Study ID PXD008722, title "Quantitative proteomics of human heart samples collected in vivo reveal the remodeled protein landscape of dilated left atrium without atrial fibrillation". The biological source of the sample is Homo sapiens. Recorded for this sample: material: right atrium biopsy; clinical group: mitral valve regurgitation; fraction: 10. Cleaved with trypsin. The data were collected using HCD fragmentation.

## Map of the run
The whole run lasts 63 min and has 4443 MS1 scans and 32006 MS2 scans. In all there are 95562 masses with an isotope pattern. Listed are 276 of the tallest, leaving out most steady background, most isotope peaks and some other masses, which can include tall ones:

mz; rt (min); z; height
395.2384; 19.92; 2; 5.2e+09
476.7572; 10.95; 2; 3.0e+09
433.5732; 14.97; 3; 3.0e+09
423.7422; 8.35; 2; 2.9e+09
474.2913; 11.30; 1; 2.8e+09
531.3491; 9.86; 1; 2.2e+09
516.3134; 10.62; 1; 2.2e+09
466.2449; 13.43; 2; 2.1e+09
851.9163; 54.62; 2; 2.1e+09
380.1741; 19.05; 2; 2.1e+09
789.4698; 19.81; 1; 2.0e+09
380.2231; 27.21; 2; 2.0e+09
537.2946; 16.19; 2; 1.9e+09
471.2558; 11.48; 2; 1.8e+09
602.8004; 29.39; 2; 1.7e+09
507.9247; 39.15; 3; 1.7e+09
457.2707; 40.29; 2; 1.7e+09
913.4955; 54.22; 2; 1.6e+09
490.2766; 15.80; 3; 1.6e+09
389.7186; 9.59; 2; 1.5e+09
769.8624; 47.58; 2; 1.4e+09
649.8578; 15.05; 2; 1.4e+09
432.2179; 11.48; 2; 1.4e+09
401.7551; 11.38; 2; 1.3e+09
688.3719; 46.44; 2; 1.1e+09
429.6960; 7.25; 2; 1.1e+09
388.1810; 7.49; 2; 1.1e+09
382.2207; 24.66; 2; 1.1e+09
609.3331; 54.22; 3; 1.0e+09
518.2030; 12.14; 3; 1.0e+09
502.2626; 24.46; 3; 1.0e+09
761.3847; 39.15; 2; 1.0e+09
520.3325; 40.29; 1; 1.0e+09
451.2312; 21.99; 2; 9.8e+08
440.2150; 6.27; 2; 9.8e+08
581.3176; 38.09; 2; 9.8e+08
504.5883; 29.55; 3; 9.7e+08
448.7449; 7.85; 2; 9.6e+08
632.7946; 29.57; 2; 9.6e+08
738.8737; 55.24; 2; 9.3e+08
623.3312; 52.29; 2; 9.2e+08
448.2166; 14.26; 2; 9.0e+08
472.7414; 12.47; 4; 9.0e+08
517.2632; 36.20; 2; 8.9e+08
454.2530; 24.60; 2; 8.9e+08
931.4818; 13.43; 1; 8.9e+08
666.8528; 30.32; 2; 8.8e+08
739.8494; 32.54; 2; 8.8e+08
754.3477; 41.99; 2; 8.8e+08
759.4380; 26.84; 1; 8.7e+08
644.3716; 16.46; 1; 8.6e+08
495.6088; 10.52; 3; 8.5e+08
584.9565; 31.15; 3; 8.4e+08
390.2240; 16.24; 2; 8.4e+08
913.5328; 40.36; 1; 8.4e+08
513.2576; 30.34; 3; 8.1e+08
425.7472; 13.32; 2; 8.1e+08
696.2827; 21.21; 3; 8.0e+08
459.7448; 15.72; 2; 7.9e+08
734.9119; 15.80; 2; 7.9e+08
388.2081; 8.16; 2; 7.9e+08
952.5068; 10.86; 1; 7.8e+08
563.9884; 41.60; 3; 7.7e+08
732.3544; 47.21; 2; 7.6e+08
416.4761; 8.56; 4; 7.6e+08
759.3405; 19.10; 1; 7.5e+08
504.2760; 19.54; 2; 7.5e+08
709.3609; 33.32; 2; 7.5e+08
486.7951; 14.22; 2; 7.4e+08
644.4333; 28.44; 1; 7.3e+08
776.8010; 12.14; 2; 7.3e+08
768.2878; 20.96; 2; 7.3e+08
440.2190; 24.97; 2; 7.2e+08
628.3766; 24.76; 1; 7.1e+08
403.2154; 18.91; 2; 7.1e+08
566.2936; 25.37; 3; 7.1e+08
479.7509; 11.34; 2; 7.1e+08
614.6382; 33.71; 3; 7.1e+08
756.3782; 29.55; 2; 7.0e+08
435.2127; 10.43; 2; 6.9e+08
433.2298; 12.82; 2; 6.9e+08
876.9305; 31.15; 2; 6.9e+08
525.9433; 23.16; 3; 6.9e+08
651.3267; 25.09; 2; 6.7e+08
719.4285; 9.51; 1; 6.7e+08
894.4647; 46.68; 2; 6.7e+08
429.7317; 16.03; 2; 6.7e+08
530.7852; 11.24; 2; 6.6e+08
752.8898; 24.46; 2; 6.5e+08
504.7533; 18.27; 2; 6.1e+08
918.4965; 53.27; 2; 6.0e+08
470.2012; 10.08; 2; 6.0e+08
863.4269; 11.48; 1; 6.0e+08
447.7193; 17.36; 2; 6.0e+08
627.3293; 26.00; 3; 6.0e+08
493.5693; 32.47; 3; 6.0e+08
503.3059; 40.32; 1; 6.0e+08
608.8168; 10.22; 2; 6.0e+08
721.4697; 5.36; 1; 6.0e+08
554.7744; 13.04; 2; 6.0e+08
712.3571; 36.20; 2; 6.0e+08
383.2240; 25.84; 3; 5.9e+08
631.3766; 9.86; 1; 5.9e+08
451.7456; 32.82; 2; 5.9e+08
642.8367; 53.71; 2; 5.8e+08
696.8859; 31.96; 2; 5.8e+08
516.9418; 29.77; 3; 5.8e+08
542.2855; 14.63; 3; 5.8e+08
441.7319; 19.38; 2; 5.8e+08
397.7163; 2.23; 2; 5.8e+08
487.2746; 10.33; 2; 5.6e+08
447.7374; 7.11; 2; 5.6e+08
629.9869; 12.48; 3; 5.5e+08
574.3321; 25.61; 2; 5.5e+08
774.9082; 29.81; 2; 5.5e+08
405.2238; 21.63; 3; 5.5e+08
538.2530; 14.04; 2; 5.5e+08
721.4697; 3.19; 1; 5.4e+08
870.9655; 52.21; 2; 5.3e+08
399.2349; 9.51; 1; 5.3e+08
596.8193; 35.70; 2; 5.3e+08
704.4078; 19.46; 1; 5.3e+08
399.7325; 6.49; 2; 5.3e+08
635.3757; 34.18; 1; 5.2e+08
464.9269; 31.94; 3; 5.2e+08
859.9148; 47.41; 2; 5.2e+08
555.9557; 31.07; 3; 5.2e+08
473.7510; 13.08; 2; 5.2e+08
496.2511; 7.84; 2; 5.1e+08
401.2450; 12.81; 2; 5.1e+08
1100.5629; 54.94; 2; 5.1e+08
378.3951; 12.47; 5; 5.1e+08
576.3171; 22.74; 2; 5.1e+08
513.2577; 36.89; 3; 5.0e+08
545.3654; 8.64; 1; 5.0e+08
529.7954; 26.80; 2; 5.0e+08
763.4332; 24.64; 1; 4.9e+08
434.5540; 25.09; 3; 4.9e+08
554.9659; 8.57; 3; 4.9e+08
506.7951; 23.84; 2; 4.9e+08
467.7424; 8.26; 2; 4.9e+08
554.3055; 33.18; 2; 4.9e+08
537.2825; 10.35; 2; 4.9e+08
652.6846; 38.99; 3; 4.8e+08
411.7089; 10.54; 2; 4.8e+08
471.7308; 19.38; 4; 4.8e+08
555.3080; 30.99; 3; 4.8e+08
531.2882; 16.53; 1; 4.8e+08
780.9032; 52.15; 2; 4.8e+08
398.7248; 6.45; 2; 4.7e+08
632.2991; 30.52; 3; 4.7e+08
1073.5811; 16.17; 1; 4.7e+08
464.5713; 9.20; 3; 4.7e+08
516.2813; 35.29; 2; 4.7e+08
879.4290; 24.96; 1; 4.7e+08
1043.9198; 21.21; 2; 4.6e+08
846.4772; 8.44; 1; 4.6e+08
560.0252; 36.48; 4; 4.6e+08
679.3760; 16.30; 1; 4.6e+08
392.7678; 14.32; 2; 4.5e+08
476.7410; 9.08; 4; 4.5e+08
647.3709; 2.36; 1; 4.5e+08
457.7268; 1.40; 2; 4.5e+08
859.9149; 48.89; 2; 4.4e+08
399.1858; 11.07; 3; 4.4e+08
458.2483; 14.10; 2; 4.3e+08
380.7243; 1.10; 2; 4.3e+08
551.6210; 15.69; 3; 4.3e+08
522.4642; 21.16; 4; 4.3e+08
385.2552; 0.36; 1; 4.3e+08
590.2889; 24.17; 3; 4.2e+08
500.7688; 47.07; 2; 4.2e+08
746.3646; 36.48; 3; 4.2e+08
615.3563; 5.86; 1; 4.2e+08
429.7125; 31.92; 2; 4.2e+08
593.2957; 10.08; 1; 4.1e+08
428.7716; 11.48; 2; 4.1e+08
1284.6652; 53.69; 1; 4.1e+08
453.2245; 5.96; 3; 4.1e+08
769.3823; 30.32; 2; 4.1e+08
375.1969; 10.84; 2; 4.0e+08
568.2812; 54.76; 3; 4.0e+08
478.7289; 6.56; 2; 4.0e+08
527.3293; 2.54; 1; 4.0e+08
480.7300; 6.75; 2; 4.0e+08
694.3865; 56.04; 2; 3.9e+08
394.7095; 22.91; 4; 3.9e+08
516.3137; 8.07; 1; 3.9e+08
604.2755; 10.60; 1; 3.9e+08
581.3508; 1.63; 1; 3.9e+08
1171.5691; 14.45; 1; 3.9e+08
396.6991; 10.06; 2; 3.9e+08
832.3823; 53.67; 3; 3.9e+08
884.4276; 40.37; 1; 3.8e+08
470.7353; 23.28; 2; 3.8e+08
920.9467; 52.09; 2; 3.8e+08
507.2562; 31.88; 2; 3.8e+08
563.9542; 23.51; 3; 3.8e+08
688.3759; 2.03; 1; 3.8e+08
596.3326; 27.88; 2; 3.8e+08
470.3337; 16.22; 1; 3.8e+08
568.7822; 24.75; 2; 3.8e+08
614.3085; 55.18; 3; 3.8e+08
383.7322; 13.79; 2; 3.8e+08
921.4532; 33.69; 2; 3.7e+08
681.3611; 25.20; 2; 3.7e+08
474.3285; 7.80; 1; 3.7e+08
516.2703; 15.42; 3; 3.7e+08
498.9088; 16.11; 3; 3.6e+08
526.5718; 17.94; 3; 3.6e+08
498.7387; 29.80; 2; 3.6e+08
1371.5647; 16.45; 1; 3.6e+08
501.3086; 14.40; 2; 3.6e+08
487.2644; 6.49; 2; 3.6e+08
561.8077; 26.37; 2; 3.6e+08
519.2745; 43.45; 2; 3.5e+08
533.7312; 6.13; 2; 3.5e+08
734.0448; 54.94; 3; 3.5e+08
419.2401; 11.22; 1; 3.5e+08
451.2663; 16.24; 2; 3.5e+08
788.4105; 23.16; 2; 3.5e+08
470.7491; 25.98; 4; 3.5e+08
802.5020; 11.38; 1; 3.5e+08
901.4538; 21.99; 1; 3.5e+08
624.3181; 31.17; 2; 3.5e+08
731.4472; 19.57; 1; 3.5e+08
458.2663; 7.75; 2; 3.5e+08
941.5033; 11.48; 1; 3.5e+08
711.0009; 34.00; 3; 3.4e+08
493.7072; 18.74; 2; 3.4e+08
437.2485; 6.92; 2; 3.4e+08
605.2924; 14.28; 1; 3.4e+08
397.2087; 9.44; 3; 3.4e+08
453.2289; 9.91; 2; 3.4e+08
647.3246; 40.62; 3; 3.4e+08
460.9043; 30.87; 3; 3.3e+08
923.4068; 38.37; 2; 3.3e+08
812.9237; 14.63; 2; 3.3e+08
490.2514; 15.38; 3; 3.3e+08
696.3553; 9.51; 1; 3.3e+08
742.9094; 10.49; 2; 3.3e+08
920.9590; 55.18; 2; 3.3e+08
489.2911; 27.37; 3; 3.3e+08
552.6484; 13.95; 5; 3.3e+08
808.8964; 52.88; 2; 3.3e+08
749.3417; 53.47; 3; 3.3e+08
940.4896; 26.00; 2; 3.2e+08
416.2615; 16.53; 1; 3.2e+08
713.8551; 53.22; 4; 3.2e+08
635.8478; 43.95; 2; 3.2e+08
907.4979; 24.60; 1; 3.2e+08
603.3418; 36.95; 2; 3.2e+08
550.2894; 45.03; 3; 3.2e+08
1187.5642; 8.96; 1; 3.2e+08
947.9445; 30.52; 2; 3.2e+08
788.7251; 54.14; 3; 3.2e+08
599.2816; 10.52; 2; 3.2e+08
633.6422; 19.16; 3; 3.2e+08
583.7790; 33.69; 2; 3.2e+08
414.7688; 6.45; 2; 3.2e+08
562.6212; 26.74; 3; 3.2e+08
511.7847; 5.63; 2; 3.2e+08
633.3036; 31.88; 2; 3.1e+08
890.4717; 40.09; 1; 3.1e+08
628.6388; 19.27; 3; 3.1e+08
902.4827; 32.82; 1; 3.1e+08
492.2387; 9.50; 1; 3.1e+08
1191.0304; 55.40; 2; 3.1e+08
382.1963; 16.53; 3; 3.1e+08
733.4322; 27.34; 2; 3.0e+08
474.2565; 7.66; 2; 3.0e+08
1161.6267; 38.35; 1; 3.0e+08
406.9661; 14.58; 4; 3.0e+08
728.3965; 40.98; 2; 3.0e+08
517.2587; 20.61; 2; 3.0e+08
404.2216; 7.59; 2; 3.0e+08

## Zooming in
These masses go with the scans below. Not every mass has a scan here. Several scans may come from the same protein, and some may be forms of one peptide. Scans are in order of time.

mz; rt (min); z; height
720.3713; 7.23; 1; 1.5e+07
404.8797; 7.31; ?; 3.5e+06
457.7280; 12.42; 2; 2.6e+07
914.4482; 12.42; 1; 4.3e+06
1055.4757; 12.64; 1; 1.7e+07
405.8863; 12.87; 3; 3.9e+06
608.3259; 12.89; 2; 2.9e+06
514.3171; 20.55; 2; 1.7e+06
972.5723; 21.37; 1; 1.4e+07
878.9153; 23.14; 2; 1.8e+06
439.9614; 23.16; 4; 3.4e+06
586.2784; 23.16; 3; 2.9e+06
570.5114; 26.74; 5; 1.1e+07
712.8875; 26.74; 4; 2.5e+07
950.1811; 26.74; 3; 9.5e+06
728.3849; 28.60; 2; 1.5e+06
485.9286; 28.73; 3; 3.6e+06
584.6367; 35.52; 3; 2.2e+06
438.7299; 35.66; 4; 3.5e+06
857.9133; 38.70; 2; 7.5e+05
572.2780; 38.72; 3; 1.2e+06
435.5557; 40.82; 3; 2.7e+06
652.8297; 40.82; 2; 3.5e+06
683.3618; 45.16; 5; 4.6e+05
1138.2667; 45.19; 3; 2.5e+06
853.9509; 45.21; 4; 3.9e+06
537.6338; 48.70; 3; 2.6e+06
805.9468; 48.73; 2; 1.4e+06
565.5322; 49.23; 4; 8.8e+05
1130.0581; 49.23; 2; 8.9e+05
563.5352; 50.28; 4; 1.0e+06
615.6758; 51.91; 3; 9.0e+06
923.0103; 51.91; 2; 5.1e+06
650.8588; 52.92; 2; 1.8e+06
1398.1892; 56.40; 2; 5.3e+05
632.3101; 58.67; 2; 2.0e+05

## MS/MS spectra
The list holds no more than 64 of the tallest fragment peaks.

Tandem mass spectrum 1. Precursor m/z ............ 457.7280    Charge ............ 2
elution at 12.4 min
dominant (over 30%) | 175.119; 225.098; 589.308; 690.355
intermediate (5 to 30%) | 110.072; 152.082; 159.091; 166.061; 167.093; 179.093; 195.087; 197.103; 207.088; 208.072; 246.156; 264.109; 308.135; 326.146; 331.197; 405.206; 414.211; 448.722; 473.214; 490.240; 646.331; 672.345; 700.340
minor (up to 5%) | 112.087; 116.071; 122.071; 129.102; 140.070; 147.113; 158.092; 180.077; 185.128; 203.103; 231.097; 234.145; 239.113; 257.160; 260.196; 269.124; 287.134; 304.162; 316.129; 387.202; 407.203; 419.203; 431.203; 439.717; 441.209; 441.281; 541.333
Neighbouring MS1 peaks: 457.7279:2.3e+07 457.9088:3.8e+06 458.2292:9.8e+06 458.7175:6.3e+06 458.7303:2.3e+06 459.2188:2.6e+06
Suggested sequence: SHTVWER
Confidence: very high
Also possible: none
Source protein: Myomesin-2 (MYOM2, P54296)
Peak annotations:
y5	690.355
b2	225.098
y4	589.308
y1	175.119
H immonium	110.072
y6-H2O 2+	405.206
a2	197.103
y5-H2O	672.345
y3	490.240
prec-H2O 2+	448.722
y6 2+	414.211
y3-NH3	473.214
b3	326.146
b3-H2O	308.135
b2-H2O	207.088
W immonium	159.091
internal-WE	316.129
y2	304.162
y1-NH3	158.092
internal-HT	239.113
y2-NH3	287.134
b4-H2O	407.203
R-NH3 immonium	112.087
internal-TVW	387.202

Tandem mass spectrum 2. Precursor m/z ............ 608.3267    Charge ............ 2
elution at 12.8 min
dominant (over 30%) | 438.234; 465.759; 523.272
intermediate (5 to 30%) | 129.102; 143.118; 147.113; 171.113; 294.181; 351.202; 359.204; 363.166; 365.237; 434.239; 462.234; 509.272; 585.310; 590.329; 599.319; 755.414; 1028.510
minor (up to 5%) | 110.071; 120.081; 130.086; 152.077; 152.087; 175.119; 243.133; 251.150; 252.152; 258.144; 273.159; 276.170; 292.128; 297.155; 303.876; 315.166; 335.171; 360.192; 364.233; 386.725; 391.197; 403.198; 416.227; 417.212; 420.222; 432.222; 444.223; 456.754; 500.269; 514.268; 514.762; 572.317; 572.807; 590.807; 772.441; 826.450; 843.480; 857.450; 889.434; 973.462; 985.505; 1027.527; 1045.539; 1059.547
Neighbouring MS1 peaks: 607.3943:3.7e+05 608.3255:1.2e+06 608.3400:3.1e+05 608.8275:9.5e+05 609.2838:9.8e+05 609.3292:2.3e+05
Suggested sequence: AVN(+0.98)SAGISRPSR
Confidence: very high
Also possible: none
Source protein: Myomesin-2 (MYOM2, P54296)
Peak annotations:
y9 2+	465.759
y10 2+	523.272
a2	143.118
y10-NH3	1028.510
y3	359.204
b2	171.113
prec-H2O 2+	599.319
y7-NH3	755.414
y5-NH3	585.310
y1	175.119
y10	1045.539
y10-NH3 2+	514.762
y9-H2O 2+	456.754
y8-NH3	826.450
y10-H2O 2+	514.268
y11 2+	572.807
b9	857.450
b9-H2O 2+	420.222
y8	843.480
a3	258.144
y10-H2O	1027.527
y7 2+	386.725
y7	772.441

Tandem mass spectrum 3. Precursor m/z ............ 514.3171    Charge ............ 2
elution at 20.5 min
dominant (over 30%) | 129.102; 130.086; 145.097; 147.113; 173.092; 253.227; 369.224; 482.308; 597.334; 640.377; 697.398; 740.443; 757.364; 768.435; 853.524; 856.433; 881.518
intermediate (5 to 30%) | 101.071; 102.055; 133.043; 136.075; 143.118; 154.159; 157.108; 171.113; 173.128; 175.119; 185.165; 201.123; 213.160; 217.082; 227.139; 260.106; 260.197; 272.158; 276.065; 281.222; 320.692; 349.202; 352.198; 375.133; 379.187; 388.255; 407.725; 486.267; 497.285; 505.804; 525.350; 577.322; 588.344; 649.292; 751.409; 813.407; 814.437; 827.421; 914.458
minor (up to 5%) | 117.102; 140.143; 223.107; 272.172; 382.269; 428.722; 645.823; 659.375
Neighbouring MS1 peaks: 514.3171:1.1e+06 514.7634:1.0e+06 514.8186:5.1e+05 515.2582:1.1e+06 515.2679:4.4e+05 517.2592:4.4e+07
Suggested sequence: RIVGVDGAIK
Confidence: very high
Also possible: none
Source protein: E3 ubiquitin-protein ligase HECTD1 (HECTD1, Q9ULT8)
Peak annotations:
b8	768.435
y1	147.113
a9	853.524
y1-H2O	129.102
b6	640.377
b7	697.398
b9	881.518
a8	740.443
y1-NH3	130.086
y4	388.255
y2	260.197
prec-NH3 2+	505.804
b8-NH3	751.409
b6 2+	320.692
b5	525.350
b7 2+	349.202
y7	659.375
Further peaks fit a co-eluting peptide: TAVC(+57.02)DIPPR/2 at m/z 514.76, with b2 173.092, y1 175.119, b3 272.158, y2 272.172, y3 369.224, y4 482.308, y5 597.334, y6 757.364, y7 856.433

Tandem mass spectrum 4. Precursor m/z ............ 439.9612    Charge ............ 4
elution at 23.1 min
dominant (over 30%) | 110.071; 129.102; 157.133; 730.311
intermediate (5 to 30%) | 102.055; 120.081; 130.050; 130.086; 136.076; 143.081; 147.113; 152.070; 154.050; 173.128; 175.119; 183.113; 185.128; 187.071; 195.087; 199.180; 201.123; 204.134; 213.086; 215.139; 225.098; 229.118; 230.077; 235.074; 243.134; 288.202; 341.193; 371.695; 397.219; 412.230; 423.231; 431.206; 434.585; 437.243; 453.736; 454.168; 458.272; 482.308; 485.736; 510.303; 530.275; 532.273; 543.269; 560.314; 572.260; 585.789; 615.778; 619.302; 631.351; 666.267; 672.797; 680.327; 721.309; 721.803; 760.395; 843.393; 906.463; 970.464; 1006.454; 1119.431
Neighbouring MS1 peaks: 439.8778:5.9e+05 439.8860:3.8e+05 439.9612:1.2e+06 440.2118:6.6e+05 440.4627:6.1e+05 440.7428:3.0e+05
Suggested sequence: ALLN(+0.98)NSHYYHMAHGK
Confidence: high
Also possible: ALLNN(+0.98)SHYYHMAHGK (very low)
Source protein: Dihydrolipoyl dehydrogenase, mitochondrial (DLD, P09622)
Peak annotations, taking the likeliest candidate:
a2	157.133
H immonium	110.071
y1-H2O	129.102
y12 2+	730.311
y7	843.393
y2	204.134
y3	341.193
y8	1006.454
y5	543.269
y9 2+	572.260
y1	147.113
b2	185.128
internal-LN(+0.98)-CO	201.123
y4	412.230
y11 2+	672.797
internal-HG	195.087
y6	680.327
Y immonium	136.076
y1-NH3	130.086
y12-NH3 2+	721.803
internal-SH	225.098
y10 2+	615.778
internal-LN(+0.98)	229.118
internal-N(+0.98)NSH	454.168
y12-H2O 2+	721.309
internal-N(+0.98)N	230.077

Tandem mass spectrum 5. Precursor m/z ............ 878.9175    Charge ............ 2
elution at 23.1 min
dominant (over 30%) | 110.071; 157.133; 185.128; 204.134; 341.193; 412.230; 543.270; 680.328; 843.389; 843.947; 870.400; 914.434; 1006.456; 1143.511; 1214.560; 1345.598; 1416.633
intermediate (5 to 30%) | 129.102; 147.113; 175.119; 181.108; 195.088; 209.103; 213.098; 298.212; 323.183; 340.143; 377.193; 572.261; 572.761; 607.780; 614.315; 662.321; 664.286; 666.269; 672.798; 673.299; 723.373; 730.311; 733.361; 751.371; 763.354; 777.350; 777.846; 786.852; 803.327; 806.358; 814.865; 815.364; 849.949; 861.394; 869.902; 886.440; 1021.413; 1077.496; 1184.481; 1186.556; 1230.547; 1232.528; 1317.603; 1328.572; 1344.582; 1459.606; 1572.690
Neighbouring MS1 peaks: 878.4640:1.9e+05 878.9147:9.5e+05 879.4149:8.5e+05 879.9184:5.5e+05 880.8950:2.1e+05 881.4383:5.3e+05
Same neutral mass as scan 4, in a different charge state and at about the same time. Shared peaks include scan 4's y4, y5, y6, y7, y8, y9 2+, y11 2+ and y12 2+.
Suggested sequence: ALLN(+0.98)NSHYYHMAHGK
Confidence: very high
Also possible: none
Source protein: Dihydrolipoyl dehydrogenase, mitochondrial (DLD, P09622)
Peak annotations:
H immonium	110.071
y3	341.193
y7	843.389
b2	185.128
a2	157.133
y8	1006.456
y6	680.328
b11	1345.598
y2	204.134
prec-NH3 2+	870.400
y4	412.230
b12	1416.633
b8	914.434
y5	543.270
y9	1143.511
b10	1214.560
b9	1077.496
y13 2+	786.852
internal-HG	195.088
b7	751.371
y12	1459.606
y10	1230.547
y12 2+	730.311
b11 2+	673.299
a8	886.440
y11 2+	672.798
prec-H2O 2+	869.902
b10 2+	607.780
y11	1344.582
y13-H2O 2+	777.846
a7	723.373
internal-AH	209.103
y3-H2O	323.183
y13	1572.690
y1-H2O	129.102
internal-AH-CO	181.108
b13 2+	777.350
internal-HMA	340.143
b6	614.315
y9 2+ 13C	572.761
b11-NH3	1328.572
a10	1186.556
a11	1317.603
y1	147.113
b3	298.212
b7-H2O	733.361
y9 2+	572.261

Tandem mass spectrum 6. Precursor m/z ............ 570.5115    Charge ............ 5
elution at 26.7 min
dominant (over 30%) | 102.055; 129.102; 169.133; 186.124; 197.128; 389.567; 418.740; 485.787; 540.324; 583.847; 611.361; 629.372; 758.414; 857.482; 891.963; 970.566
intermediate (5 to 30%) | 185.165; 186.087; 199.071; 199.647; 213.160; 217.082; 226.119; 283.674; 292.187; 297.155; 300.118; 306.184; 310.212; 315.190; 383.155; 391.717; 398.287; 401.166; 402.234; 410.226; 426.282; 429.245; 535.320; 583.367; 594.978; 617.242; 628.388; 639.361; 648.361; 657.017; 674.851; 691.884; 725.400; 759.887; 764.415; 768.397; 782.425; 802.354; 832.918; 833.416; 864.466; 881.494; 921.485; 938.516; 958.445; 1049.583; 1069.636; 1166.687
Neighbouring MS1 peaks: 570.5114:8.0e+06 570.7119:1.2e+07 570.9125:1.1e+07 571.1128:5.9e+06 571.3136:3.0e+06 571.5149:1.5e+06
Suggested sequence: VRAVNANGVGKPSDTSEPVLVEARPGTK
Confidence: very high
Also possible: none
Source protein: Myomesin-2 (MYOM2, P54296)
Peak annotations:
y11 2+	583.847
y7	758.414
y8	857.482
y9	970.566
b5	540.324
internal-PV-CO	169.133
y1-H2O	129.102
b6	611.361
internal-PV	197.128
y9 2+	485.787
y6	629.372
y17 2+	891.963
y11 3+	389.567
internal-GK	186.124
E immonium	102.055
b4	426.282
y11	1166.687
b8	782.425
internal-PVL	310.212
a6	583.367
y8 2+	429.245
y4	402.234
y10 2+	535.320
internal-VL-CO	185.165
internal-PSD	300.118
y17 3+	594.978
y10	1069.636
b10	938.516
internal-PSDT	401.166
internal-PSDTSE	617.242
b8 2+	391.717
b17-NH3 2+	833.416
b7	725.400
b16-H2O 2+	768.397
b14-NH3 2+	674.851
internal-VL	213.160
y6 2+	315.190
y12-H2O 2+	639.361
internal-DT-H2O	199.071
internal-DT	217.082
b6 2+	306.184
b17-H2O 2+	832.918
internal-NA	186.087
b10-NH3	921.485
y13 2+	691.884
b9-NH3	864.466
a4	398.287
b9	881.494
b11-NH3	1049.583

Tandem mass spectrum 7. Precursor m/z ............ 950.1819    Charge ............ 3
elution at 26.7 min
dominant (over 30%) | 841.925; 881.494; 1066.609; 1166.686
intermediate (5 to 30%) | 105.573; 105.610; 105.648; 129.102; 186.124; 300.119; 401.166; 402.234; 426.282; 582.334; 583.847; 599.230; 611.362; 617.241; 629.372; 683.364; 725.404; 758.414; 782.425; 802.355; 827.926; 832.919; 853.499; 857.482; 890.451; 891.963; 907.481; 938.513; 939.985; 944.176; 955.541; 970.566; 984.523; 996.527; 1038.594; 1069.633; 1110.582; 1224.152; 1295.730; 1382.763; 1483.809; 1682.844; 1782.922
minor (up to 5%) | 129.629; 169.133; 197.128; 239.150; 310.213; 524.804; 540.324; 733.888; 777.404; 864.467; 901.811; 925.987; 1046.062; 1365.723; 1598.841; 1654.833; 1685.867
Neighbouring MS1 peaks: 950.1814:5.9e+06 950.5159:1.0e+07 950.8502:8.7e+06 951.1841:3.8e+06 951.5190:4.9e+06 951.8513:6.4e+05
The same neutral mass as scan 6, at another charge and at about the same time. The peaks in common include that scan's y6, y7, y8, y9, y10, y11, y11 2+ and y17 2+.
Suggested sequence: VRAVNANGVGKPSDTSEPVLVEARPGTK
Confidence: very high
Also possible: none
Source protein: Myomesin-2 (MYOM2, P54296)
Peak annotations:
y11	1166.686
b9	881.494
b11	1066.609
b17 2+	841.925
b10	938.513
y8	857.482
y9	970.566
y17 2+	891.963
y17	1782.922
y7	758.414
y1-H2O	129.102
internal-GK	186.124
b14 2+	683.364
y6	629.372
prec-H2O 3+	944.176
y11 2+	583.847
y14	1483.809
b8	782.425
y13	1382.763
b19 2+	939.985
a9	853.499
b17-H2O 2+	832.919
b7	725.404
b17	1682.844
y12	1295.730
internal-PSDTSE	617.241
y4	402.234
b20 2+	996.527
y10	1069.633
internal-PSD	300.119
b6	611.362
b18 2+	890.451
b22 2+	1110.582
b12 2+	582.334
y19 2+	984.523
b4	426.282
internal-PSDT	401.166
b24 2+	1224.152
b14	1365.723
b21 2+	1046.062
b11-H2O 2+	524.804
b5	540.324
b16 2+	777.404
b15 2+	733.888
internal-PV	197.128
y15	1598.841
b9-NH3	864.467
b2-NH3	239.150
y16	1685.867
internal-PVL	310.213
internal-PV-CO	169.133

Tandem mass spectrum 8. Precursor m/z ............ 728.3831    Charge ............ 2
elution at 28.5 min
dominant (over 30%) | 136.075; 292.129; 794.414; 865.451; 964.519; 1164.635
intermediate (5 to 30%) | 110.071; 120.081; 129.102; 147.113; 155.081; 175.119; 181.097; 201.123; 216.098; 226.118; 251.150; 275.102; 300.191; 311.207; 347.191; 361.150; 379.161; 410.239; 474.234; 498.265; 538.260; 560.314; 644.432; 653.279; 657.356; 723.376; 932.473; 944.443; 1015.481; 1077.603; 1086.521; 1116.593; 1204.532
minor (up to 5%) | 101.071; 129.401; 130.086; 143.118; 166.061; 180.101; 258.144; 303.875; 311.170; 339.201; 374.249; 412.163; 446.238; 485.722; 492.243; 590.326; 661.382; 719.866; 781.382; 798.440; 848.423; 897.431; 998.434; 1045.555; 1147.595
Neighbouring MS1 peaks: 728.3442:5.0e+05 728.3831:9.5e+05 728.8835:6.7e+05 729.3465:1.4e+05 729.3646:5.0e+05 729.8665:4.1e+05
Suggested sequence: YQSLVAAYGEAKR
Confidence: very high
Also possible: none
Source protein: Myomesin-2 (MYOM2, P54296)
Peak annotations:
y8	865.451
y11	1164.635
y9	964.519
Y immonium	136.075
y7	794.414
b2	292.129
y6	723.376
b3-H2O	361.150
y1	175.119
y10	1077.603
b3	379.161
y5	560.314
b4-H2O	474.234
b2-NH3	275.102
internal-QS	216.098
internal-SL	201.123
internal-SLV	300.191
Q immonium	101.071
y3	374.249
b4	492.243
y8-NH3	848.423
prec-NH3 2+	719.866

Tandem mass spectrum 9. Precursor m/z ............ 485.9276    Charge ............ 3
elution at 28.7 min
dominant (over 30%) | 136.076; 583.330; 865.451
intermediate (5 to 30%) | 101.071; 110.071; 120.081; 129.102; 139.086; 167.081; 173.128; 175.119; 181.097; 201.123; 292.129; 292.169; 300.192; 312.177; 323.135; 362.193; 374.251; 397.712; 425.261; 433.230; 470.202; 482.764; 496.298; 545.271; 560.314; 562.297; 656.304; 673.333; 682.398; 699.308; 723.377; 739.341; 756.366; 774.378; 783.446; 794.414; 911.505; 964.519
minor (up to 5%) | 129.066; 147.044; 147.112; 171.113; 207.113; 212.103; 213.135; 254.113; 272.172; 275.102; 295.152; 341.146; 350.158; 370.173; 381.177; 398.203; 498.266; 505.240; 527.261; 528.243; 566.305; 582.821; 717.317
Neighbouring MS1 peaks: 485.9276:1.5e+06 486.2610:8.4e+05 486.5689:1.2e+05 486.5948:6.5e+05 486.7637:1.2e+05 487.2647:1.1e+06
The same neutral mass as scan 8, in a different charge state and at about the same time. The peaks in common include that scan's b2, y1, y3, y5, y6, y7, y8 and y9.
Suggested sequence: YQSLVAAYGEAKR
Confidence: high
Also possible: none
Source protein: Myomesin-2 (MYOM2, P54296)
Peak annotations:
Y immonium	136.076
y8	865.451
y1	175.119
y5	560.314
y6	723.377
y7	794.414
y9	964.519
Q immonium	101.071
b2	292.129
y8 2+	433.230
internal-SLV	300.192
y9 2+	482.764
y3	374.251
y6 2+	362.193
y7 2+	397.712
b2-NH3	275.102
y11 2+	582.821

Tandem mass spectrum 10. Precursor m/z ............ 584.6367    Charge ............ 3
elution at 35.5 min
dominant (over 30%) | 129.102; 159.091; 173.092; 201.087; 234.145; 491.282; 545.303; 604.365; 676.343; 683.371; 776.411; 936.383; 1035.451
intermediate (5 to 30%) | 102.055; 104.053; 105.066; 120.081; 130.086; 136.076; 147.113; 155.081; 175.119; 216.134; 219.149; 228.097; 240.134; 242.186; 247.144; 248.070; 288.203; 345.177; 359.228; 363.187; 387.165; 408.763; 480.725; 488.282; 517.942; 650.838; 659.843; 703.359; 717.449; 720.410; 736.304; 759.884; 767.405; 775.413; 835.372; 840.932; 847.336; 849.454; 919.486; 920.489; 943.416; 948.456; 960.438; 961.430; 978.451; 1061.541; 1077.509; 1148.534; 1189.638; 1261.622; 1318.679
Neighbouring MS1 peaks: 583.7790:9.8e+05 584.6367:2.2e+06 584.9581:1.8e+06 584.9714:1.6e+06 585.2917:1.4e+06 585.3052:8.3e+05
Suggested sequence: AEWYRDDVLLKESK
Confidence: very high
Also possible: none
Source protein: Myomesin-2 (MYOM2, P54296)
Peak annotations:
y12 2+	776.411
a2	173.092
y1-H2O	129.102
b7	936.383
y5	604.365
W immonium	159.091
y2	234.145
b8	1035.451
y4	491.282
b2	201.087
y11 2+	683.371
E immonium	102.055
y6	717.449
y3-H2O	345.177
y3	363.187
y13 2+	840.932
y1	147.113
b9	1148.534
Y immonium	136.076
y12-H2O 2+	767.405
internal-LK	242.186
b12 2+	759.884
y7 2+	408.763
y1-NH3	130.086
y6 2+	359.228
y12 3+	517.942
y2-H2O	216.134
b10	1261.622
b3	387.165
Further peaks fit a co-eluting peptide: VFDKESNGTVMGAELR/3 at m/z 584.96, with y1 175.119, b2 247.144, y2 288.203, y4 488.282, y5 545.303, y6 676.343, y7 775.413, b9 978.451

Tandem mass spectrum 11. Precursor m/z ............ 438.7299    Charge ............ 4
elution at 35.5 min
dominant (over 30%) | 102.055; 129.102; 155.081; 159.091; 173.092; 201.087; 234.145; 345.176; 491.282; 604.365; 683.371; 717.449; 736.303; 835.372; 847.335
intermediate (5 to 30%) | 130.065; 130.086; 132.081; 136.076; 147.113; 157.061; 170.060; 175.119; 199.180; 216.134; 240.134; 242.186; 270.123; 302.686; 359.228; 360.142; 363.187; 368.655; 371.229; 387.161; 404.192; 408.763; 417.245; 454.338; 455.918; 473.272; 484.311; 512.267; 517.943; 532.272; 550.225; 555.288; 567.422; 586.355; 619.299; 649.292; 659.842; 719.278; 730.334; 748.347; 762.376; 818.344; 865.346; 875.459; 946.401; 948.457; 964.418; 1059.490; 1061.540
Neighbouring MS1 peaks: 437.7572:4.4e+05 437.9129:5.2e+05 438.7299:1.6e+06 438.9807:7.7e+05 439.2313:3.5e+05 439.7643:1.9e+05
The same neutral mass as scan 10, at another charge and at about the same time. Shared peaks include that scan's y3, y4, y5, y6, y6 2+, y7 2+, y11 2+ and y12 3+.
Suggested sequence: AEWYRDDVLLKESK
Confidence: very high
Also possible: none
Source protein: Myomesin-2 (MYOM2, P54296)
Peak annotations:
a2	173.092
y5	604.365
y1-H2O	129.102
E immonium	102.055
y4	491.282
W immonium	159.091
y2	234.145
y6	717.449
y3-H2O	345.176
b2	201.087
y11 2+	683.371
y3	363.187
internal-VLLK	454.338
b4	550.225
Y immonium	136.076
y12 3+	517.943
y1	147.113
y4-H2O	473.272
y7 2+	408.763
y1-NH3	130.086
internal-LK	242.186
y5-H2O	586.355
y6 2+	359.228
internal-LKE	371.229
b3	387.161
y5 2+	302.686
y2-H2O	216.134
y11 3+	455.918
internal-LLKE	484.311

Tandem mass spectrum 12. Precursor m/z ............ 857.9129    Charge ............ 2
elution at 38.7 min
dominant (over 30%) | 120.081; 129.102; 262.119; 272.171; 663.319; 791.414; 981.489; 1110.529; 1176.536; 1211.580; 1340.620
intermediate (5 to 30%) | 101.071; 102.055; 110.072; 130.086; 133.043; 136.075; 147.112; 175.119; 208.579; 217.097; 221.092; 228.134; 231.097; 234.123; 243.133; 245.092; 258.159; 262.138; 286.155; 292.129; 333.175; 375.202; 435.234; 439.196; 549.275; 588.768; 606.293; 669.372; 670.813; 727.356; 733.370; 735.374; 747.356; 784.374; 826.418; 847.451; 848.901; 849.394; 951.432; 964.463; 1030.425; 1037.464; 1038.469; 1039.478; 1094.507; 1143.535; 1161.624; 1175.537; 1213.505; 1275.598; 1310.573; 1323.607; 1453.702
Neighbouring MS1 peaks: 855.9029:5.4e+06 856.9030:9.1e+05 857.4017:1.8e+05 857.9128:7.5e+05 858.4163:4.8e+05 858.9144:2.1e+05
Suggested sequence: FNLETEW(+3.99)KNNYPR
Confidence: high
Also possible: none
Source protein: Dynamin-like GTPase OPA1, mitochondrial (OPA1, O60313)
Peak annotations:
b2	262.119
y9	1211.580
F immonium	120.081
y10	1340.620
y7	981.489
y8	1110.529
y2	272.171
y5	663.319
y6	791.414
y1	175.119
y11	1453.702
b3	375.202
prec-NH3 2+	849.394
y11 2+	727.356
Y immonium	136.075
y9 2+	606.293
y12 2+	784.374
y3	435.234
y7-NH3	964.463
internal-LE	243.133
internal-NL	228.134
prec-H2O 2+	848.901
internal-ET	231.097
b2-NH3	245.092
y10 2+	670.813
y4	549.275
E immonium	102.055
a2	234.123

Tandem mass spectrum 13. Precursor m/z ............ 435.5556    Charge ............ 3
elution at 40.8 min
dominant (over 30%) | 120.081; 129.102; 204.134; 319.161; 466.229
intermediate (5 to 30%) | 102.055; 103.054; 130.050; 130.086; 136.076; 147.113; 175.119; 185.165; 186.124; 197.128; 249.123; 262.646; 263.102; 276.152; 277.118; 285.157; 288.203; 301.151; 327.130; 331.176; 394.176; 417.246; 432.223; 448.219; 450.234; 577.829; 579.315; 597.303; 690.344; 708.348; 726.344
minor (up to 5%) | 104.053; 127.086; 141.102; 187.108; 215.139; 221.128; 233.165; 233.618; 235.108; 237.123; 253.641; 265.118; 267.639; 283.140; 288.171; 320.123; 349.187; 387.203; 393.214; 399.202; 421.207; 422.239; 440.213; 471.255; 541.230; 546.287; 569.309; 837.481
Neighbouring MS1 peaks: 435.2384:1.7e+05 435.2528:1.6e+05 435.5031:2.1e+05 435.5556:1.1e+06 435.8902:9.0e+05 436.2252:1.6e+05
Suggested sequence: GKYTFEIFDGK
Confidence: very high
Also possible: none
Source protein: Myomesin-2 (MYOM2, P54296)
Peak annotations:
F immonium	120.081
y2	204.134
y4	466.229
y1-H2O	129.102
y3	319.161
y5	579.315
E immonium	102.055
b2	186.124
y1	147.113
b4	450.234
Y immonium	136.076
b6	726.344
b5	597.303
y6-H2O	690.344
y1-NH3	130.086
internal-FE	277.118
y4-H2O	448.219
b4-H2O	432.223
b3-H2O	331.176
internal-TF	249.123
y3-H2O	301.151
internal-FD	263.102
b3	349.187
internal-TF-CO	221.128
internal-YT-CO	237.123
y2-NH3	187.108
a5	569.309
internal-KYT	393.214
a4	422.239
internal-YT	265.118
y4 2+	233.618
internal-FDG	320.123
internal-YTFE	541.230
internal-FD-CO	235.108

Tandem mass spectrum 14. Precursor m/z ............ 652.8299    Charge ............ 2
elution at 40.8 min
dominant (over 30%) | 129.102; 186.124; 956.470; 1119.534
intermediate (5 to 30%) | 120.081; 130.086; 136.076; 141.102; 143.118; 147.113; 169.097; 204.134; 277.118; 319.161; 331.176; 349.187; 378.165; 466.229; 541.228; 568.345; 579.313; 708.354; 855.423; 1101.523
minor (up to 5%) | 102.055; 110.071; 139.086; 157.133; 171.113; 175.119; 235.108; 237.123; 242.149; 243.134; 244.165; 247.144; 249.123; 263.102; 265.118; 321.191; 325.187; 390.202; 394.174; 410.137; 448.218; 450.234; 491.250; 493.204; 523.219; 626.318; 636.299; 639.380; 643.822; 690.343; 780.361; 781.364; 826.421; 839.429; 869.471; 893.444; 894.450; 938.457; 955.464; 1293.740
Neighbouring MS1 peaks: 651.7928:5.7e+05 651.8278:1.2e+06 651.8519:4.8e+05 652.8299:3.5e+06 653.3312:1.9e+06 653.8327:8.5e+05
Same neutral mass as scan 13, at another charge and at about the same time. Recurring here: that scan's b2, b3, b4, y1, y2, y3, y4 and y5.
Suggested sequence: GKYTFEIFDGK
Confidence: very high
Also possible: none
Source protein: Myomesin-2 (MYOM2, P54296)
Peak annotations:
y1-H2O	129.102
b2	186.124
y8	956.470
y9	1119.534
y2	204.134
y4	466.229
y7	855.423
b3	349.187
b3-H2O	331.176
y3	319.161
y5	579.313
y6	708.354
F immonium	120.081
Y immonium	136.076
internal-TFE	378.165
b9	1101.523
internal-YTFE	541.228
b2-NH3	169.097
y1	147.113
internal-FE	277.118
y1-NH3	130.086
internal-FEI	390.202
b4	450.234
internal-TF	249.123
y6-H2O	690.343
internal-TFEI	491.250
y8-H2O	938.457
internal-YT	265.118
y4-H2O	448.218
internal-FD-CO	235.108
a3	321.191
prec-H2O 2+	643.822
internal-FD	263.102
E immonium	102.055
b7	839.429
internal-YT-CO	237.123
internal-EI	243.134

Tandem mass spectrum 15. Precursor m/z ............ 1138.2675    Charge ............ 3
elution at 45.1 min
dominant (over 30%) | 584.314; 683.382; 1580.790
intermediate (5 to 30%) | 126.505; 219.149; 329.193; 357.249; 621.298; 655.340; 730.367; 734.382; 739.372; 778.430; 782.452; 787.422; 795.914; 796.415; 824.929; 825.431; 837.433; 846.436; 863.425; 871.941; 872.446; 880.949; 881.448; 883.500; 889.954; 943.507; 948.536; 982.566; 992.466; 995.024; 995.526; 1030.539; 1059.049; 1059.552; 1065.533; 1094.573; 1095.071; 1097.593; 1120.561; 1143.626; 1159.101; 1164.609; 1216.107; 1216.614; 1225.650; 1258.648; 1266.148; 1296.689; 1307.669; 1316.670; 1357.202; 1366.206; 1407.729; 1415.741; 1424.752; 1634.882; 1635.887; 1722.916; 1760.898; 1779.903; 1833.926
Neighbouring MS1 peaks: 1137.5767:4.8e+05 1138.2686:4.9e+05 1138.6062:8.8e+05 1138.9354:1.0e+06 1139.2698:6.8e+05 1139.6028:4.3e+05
Suggested sequence: VLSANRHGLSEPSEITSPIQAQDVTVVPSAPGR
Confidence: very high
Also possible: none
Source protein: Myomesin-2 (MYOM2, P54296)
Peak annotations:
y6	584.314
y7	683.382
b11	1164.609
y9	883.500
y13	1296.689
b14 2+	739.372
b23 2+ 13C	1216.614
y16 13C	1635.887
b20 2+ 13C	1059.552
y12	1225.650
y10	982.566
y11	1097.593
y16	1634.882
b17-NH3 2+	881.448
y3	329.193
b15 2+ 13C	796.415
b21 2+ 13C	1095.071
b17 2+	889.954
y8	782.452
b26-NH3 2+	1357.202
b15 2+	795.914
b19 2+ 13C	995.526
y14	1424.752
b17-H2O 2+	880.949
b20 2+	1059.049
b23 2+	1216.107
b16 2+	846.436
b19 2+	995.024
b16-H2O 2+	837.433
b7	778.430
y14-NH3	1407.729
b9	948.536
b21 2+	1094.573
b14-H2O 2+	730.367
b17-H2O	1760.898

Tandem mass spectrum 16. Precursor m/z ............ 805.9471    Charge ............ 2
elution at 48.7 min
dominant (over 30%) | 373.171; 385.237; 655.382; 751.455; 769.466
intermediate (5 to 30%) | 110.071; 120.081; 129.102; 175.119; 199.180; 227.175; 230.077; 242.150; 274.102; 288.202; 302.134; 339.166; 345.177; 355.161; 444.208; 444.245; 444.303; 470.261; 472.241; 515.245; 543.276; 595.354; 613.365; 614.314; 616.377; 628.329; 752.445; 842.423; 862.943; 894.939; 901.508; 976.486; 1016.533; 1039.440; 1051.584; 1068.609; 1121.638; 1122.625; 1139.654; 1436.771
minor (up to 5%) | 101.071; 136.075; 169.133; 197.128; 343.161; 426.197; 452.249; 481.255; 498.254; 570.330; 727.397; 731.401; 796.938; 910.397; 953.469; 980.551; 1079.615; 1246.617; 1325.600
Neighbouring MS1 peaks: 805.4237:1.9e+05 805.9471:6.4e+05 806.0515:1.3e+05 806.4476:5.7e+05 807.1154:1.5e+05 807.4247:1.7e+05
Suggested sequence: VSDAVAALDPLDLRR
Confidence: very high
Also possible: none
Source protein: Myomesin-2 (MYOM2, P54296)
Peak annotations:
y6	769.466
b4	373.171
y6-H2O	751.455
y12 2+	655.382
y3	444.303
y1	175.119
y6-NH3	752.445
internal-PLDLR	595.354
y10-NH3	1122.625
b9	842.423
b7	614.314
b3	302.134
b5	472.241
y10	1139.654
internal-AVA	242.150
b6	543.276
a5	444.245
b4-H2O	355.161
y9-NH3	1051.584
a4	345.177
internal-SDA	274.102
b14	1436.771
y9	1068.609
y10-H2O	1121.638
prec-H2O 2+	796.938
b8	727.397
y8-NH3	980.551
y10 2+	570.330

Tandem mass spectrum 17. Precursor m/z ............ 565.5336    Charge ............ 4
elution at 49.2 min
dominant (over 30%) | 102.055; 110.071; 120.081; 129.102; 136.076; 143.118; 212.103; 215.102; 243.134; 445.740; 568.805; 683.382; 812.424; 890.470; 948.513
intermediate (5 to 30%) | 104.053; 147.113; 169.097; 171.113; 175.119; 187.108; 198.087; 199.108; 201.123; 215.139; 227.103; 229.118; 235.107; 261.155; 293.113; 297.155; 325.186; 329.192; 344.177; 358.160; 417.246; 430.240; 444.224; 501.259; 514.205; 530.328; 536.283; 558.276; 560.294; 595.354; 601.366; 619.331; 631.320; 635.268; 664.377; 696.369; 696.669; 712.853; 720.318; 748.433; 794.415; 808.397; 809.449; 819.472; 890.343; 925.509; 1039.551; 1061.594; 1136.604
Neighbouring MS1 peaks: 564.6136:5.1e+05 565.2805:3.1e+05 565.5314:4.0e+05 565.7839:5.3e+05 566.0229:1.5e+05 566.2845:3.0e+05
Suggested sequence: GLYATHAC(+57.02)GEHLEAFALLER as its M+1 isotope
Confidence: very high
Also possible: none
Source protein: Tyrosine 3-monooxygenase (TH, P07101)
Peak annotations:
a2	143.118
Y immonium	136.076
F immonium	120.081
y8	948.513
H immonium	110.071
E immonium	102.055
y7	819.472
y3	417.246
y6	748.433
b2	171.113
y1	175.119
y5	601.366
y9	1061.594
y14 2+	808.397
y4	530.328
b13 2+	720.318
y18 3+	696.669

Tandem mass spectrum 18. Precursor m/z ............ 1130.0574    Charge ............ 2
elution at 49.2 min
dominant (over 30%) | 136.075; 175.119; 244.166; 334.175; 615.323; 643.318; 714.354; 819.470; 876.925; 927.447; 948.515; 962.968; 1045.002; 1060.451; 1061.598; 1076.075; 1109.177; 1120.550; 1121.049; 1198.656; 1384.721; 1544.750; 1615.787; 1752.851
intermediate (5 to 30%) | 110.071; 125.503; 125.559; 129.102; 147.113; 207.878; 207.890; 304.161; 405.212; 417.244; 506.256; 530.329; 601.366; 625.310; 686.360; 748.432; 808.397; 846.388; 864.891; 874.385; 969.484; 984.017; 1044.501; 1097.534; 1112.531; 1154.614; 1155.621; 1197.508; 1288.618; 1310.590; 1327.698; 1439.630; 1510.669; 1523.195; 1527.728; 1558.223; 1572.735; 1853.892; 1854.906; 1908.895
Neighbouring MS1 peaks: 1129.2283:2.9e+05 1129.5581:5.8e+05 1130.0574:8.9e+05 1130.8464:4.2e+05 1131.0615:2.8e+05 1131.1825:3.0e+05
Suggested sequence: GLYATHAC(+57.02)GEHLEAFALLER as its M+1 isotope
Confidence: very high
Also possible: none
Source protein: Tyrosine 3-monooxygenase (TH, P07101)
Peak annotations:
y14	1615.787
y13	1544.750
y15 2+	876.925
prec-NH3 2+	1121.049
y12	1384.721
y10	1198.656
y16 2+	927.447
b7	714.354
Y immonium	136.075
y7	819.470
y1	175.119
y8	948.515
y9	1061.598
y15	1752.851
prec-H2O 2+	1120.550
y18 2+ 13C	1045.002
b6	643.318
y17 2+	962.968
b10	1060.451
b3	334.175
a6	615.323
y18 2+	1044.501
b6-H2O	625.310
H immonium	110.071
y5	601.366
b8	874.385
b13	1439.630
y6	748.432
y16 13C	1854.906
a7	686.360
y3	417.244
y4	530.329
y11	1327.698
y14 2+	808.397
y2	304.161
b11	1197.508
y16	1853.892
b12	1310.590
y13-NH3	1527.728
b14	1510.669
a8	846.388
b4	405.212
b16 2+	864.891
b5	506.256

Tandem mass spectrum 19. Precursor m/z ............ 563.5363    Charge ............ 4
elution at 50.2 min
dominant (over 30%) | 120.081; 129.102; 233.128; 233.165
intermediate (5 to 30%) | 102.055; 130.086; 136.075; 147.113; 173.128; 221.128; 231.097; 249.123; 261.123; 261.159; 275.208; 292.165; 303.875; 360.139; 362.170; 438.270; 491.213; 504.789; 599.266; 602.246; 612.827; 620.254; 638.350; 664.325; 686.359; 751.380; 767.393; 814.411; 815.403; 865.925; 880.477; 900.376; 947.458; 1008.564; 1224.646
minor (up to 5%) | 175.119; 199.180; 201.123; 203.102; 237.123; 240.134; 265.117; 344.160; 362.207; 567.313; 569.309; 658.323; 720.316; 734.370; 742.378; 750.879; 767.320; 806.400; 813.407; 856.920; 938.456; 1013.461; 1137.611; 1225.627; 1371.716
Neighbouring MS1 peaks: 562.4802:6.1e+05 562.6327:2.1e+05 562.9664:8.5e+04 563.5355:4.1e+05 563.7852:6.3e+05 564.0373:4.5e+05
Suggested sequence: FIPYTEEFSEKLEAEYKK
Confidence: very high
Also possible: none
Source protein: SEC23-interacting protein (SEC23IP, Q9Y6Y8)
Peak annotations:
F immonium	120.081
a2	233.165
y1-H2O	129.102
internal-PY-CO	233.128
y14 2+	865.925
Y immonium	136.075
E immonium	102.055
y7	880.477
b2	261.159
internal-PY	261.123
y1	147.113
y6	767.393
y13 2+	815.403
y10 2+	612.827
y15 2+	947.458
y3	438.270
internal-PYTEE	620.254
y16 3+	664.325
y5	638.350
y2	275.208
y11 2+	686.359
y1-NH3	130.086
internal-YK	292.165
internal-PYTE	491.213
internal-TE	231.097
internal-TEE	360.139
y8	1008.564
y10	1224.646
internal-PYT	362.170
y8 2+	504.789
y12 2+ 13C	751.380
y14-H2O 2+	856.920
internal-YT-CO	237.123
y13-H2O 2+	806.400
y9	1137.611
y9 2+	569.309
y12 2+	750.879
y4	567.313
internal-PYTEEF	767.320
internal-TE-CO	203.102
internal-YT	265.117
y11	1371.716
y15-H2O 2+	938.456
internal-PYT-H2O	344.160

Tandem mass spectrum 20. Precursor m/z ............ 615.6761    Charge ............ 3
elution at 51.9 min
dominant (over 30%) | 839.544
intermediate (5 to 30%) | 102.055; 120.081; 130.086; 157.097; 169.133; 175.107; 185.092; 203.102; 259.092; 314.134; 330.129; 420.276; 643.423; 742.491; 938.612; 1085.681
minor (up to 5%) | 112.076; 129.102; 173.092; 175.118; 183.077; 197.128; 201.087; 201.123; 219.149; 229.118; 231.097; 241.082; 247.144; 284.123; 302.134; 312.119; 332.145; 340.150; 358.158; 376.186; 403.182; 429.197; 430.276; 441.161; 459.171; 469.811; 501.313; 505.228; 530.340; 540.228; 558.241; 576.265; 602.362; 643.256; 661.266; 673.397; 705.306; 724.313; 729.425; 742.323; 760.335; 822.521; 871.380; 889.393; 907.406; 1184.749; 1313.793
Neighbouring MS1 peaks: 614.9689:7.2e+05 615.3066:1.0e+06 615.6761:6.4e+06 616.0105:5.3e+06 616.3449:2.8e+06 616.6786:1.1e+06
Suggested sequence: TTEAEEVFVPVLNIKR
Confidence: very high
Also possible: none
Source protein: Exopolyphosphatase PRUNE1 (PRUNE1, Q86TP1)
Peak annotations:
y7	839.544
y7 2+	420.276
y9	1085.681
F immonium	120.081
y5	643.423
a2	175.107
y8	938.612
b2-H2O	185.092
b2	203.102
internal-EAE	330.129
b3-H2O	314.134
internal-VP-CO	169.133
y6	742.491
internal-EE	259.092
E immonium	102.055
internal-EV-CO	201.123
internal-EA	201.087
y1	175.118
y4	530.340
internal-VF	247.144
b7	760.335
internal-EEV	358.158
internal-EV	229.118
internal-VP	197.128
internal-VF-CO	219.149
y10	1184.749
b6	661.266
internal-AEEV	429.197
b7-H2O	742.323
internal-EVF	376.186
internal-EAEE	459.171
y7-NH3	822.521
y8 2+	469.811
internal-EAE-H2O	312.119
internal-TE	231.097
internal-EA-CO	173.092
internal-EE-H2O	241.082
internal-TEA	302.134
b6-H2O	643.256
internal-EEV-H2O	340.150
b3	332.145
internal-TEA-H2O	284.123
internal-EEVF	505.228
b8-H2O	889.393
internal-EA-H2O	183.077
b4	403.182
b8	907.406
y11	1313.793

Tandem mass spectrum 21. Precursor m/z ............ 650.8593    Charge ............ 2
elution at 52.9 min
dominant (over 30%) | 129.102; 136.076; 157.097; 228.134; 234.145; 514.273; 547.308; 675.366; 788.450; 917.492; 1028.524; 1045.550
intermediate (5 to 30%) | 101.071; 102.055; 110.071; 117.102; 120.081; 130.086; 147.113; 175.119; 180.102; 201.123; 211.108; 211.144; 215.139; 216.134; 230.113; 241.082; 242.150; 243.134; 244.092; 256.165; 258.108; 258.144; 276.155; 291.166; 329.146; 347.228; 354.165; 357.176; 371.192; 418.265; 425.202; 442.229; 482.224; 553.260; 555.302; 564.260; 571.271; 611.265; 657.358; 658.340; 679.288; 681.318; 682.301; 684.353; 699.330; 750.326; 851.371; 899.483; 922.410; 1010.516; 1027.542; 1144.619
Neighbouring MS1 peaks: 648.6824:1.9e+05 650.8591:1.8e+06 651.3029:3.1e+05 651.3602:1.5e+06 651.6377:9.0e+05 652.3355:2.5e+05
Suggested sequence: GVVQELQQ(+0.98)AISK
Confidence: very high
Also possible: none
Source protein: Elongation factor 1-delta (EEF1D, P29692)
Peak annotations:
y8	917.492
a2	129.102
y7	788.450
y9	1045.550
y2	234.145
y9-NH3	1028.524
internal-VQ	228.134
b2	157.097
y9-H2O 2+	514.273
y6	675.366
y5	547.308
y4	418.265
y1	147.113
y10	1144.619
b3	256.165
internal-VQE	357.176
internal-QE	258.108
internal-LQQ(+0.98)A	442.229
y3	347.228
y6-NH3	658.340
Q immonium	101.071
internal-QEL	371.192
y8-H2O	899.483
internal-QQ(+0.98)A	329.146
y9-H2O	1027.542
y1-NH3	130.086
internal-LQ	242.150
internal-IS	201.123
y2-H2O	216.134
E immonium	102.055
y6-H2O	657.358
internal-EL-CO	215.139
internal-QE-CO	230.113
internal-EL	243.134

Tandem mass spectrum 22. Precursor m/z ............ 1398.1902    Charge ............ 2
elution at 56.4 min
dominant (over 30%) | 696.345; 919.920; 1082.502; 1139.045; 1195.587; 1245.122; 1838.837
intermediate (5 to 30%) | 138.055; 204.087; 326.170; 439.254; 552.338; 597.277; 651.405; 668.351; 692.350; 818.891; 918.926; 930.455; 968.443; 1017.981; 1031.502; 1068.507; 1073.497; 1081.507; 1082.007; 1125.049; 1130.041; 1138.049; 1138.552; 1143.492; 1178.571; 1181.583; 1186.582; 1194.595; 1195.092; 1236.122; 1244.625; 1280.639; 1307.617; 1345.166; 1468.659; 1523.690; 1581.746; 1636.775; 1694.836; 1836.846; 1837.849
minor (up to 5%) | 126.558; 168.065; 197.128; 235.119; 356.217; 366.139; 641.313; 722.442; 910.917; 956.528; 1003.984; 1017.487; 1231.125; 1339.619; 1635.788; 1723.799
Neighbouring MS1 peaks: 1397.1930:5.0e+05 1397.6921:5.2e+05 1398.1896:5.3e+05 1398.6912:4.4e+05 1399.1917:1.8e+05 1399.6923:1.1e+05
Suggested sequence: not identified

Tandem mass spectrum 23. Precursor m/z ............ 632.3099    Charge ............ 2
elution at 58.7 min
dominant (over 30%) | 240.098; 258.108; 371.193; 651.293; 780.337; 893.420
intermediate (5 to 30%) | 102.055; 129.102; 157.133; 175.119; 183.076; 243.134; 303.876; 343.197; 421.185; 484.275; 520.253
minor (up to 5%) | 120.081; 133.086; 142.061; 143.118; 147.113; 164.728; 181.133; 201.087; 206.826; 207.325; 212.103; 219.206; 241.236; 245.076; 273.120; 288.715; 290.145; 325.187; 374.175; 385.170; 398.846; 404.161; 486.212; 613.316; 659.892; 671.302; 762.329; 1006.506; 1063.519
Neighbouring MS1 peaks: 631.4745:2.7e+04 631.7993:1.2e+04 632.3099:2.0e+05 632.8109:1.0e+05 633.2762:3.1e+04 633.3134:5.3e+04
Suggested sequence: (+27.99)-ATGIIEMVMDR
Confidence: moderate
Also possible: AT(+27.99)GIIEMVMDR (very low)
Source protein: Myomesin-2 (MYOM2, P54296)
Peak annotations, taking the likeliest candidate:
y7	893.420
b3	258.108
b3-H2O	240.098
y6	780.337
y5	651.293
b4	371.193
y1	175.119
b2-H2O	183.076
y4	520.253
a4	343.197
y3	421.185
b5	484.275
E immonium	102.055
internal-IE	243.134
y9	1063.519
b2	201.087
b6	613.316
y8	1006.506
y2	290.145
y3-NH3	404.161
y6-H2O	762.329
y2-NH3	273.120
internal-IEM	374.175

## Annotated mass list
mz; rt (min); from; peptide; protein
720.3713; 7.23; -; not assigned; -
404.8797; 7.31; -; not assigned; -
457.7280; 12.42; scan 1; SHTVWER; MYOM2
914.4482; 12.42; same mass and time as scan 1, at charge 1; SHTVWER; MYOM2
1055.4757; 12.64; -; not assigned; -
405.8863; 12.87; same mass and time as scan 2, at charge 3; AVN(+0.98)SAGISRPSR; MYOM2
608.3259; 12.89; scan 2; AVN(+0.98)SAGISRPSR; MYOM2
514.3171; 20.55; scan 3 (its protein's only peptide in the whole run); RIVGVDGAIK; HECTD1 (rests on one peptide)
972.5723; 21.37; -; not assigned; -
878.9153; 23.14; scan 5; ALLN(+0.98)NSHYYHMAHGK; DLD
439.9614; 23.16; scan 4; ALLN(+0.98)NSHYYHMAHGK (site uncertain); DLD
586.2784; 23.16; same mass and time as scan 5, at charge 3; ALLN(+0.98)NSHYYHMAHGK; DLD
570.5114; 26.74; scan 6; VRAVNANGVGKPSDTSEPVLVEARPGTK; MYOM2
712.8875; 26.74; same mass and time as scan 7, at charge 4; VRAVNANGVGKPSDTSEPVLVEARPGTK; MYOM2
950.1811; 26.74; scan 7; VRAVNANGVGKPSDTSEPVLVEARPGTK; MYOM2
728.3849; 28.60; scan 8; YQSLVAAYGEAKR; MYOM2
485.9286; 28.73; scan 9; YQSLVAAYGEAKR; MYOM2
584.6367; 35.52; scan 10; AEWYRDDVLLKESK; MYOM2
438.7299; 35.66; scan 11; AEWYRDDVLLKESK; MYOM2
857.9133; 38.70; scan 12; FNLETEW(+3.99)KNNYPR; OPA1
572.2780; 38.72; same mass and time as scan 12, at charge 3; FNLETEW(+3.99)KNNYPR; OPA1
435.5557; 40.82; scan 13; GKYTFEIFDGK; MYOM2
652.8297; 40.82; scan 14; GKYTFEIFDGK; MYOM2
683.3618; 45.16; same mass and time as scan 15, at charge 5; VLSANRHGLSEPSEITSPIQAQDVTVVPSAPGR; MYOM2
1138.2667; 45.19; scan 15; VLSANRHGLSEPSEITSPIQAQDVTVVPSAPGR; MYOM2
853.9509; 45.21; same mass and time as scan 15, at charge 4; VLSANRHGLSEPSEITSPIQAQDVTVVPSAPGR; MYOM2
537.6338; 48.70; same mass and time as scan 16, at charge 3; VSDAVAALDPLDLRR; MYOM2
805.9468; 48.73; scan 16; VSDAVAALDPLDLRR; MYOM2
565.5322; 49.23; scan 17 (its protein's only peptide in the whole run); GLYATHAC(+57.02)GEHLEAFALLER as its M+1 isotope; TH (rests on one peptide)
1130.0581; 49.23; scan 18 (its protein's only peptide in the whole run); GLYATHAC(+57.02)GEHLEAFALLER as its M+1 isotope; TH (rests on one peptide)
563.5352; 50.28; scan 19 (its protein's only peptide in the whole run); FIPYTEEFSEKLEAEYKK; SEC23IP (rests on one peptide)
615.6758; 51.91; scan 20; TTEAEEVFVPVLNIKR; PRUNE1
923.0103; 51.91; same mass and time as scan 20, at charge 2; TTEAEEVFVPVLNIKR; PRUNE1
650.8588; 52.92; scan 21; GVVQELQQ(+0.98)AISK; EEF1D
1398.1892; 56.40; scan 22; not assigned; -
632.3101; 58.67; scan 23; (+27.99)-ATGIIEMVMDR (site uncertain); MYOM2

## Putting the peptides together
- Scans 1, 2, 6, 7, 8, 9, 10, 11, 13, 14, 15, 16 and 23: 9 peptides of Myomesin-2 (MYOM2, P54296). These scans cover residues 89-101, 162-168, 314-327, 459-485, 585-617, 887-914, 1069-1079 and 1299-1309 of its 1465 residues.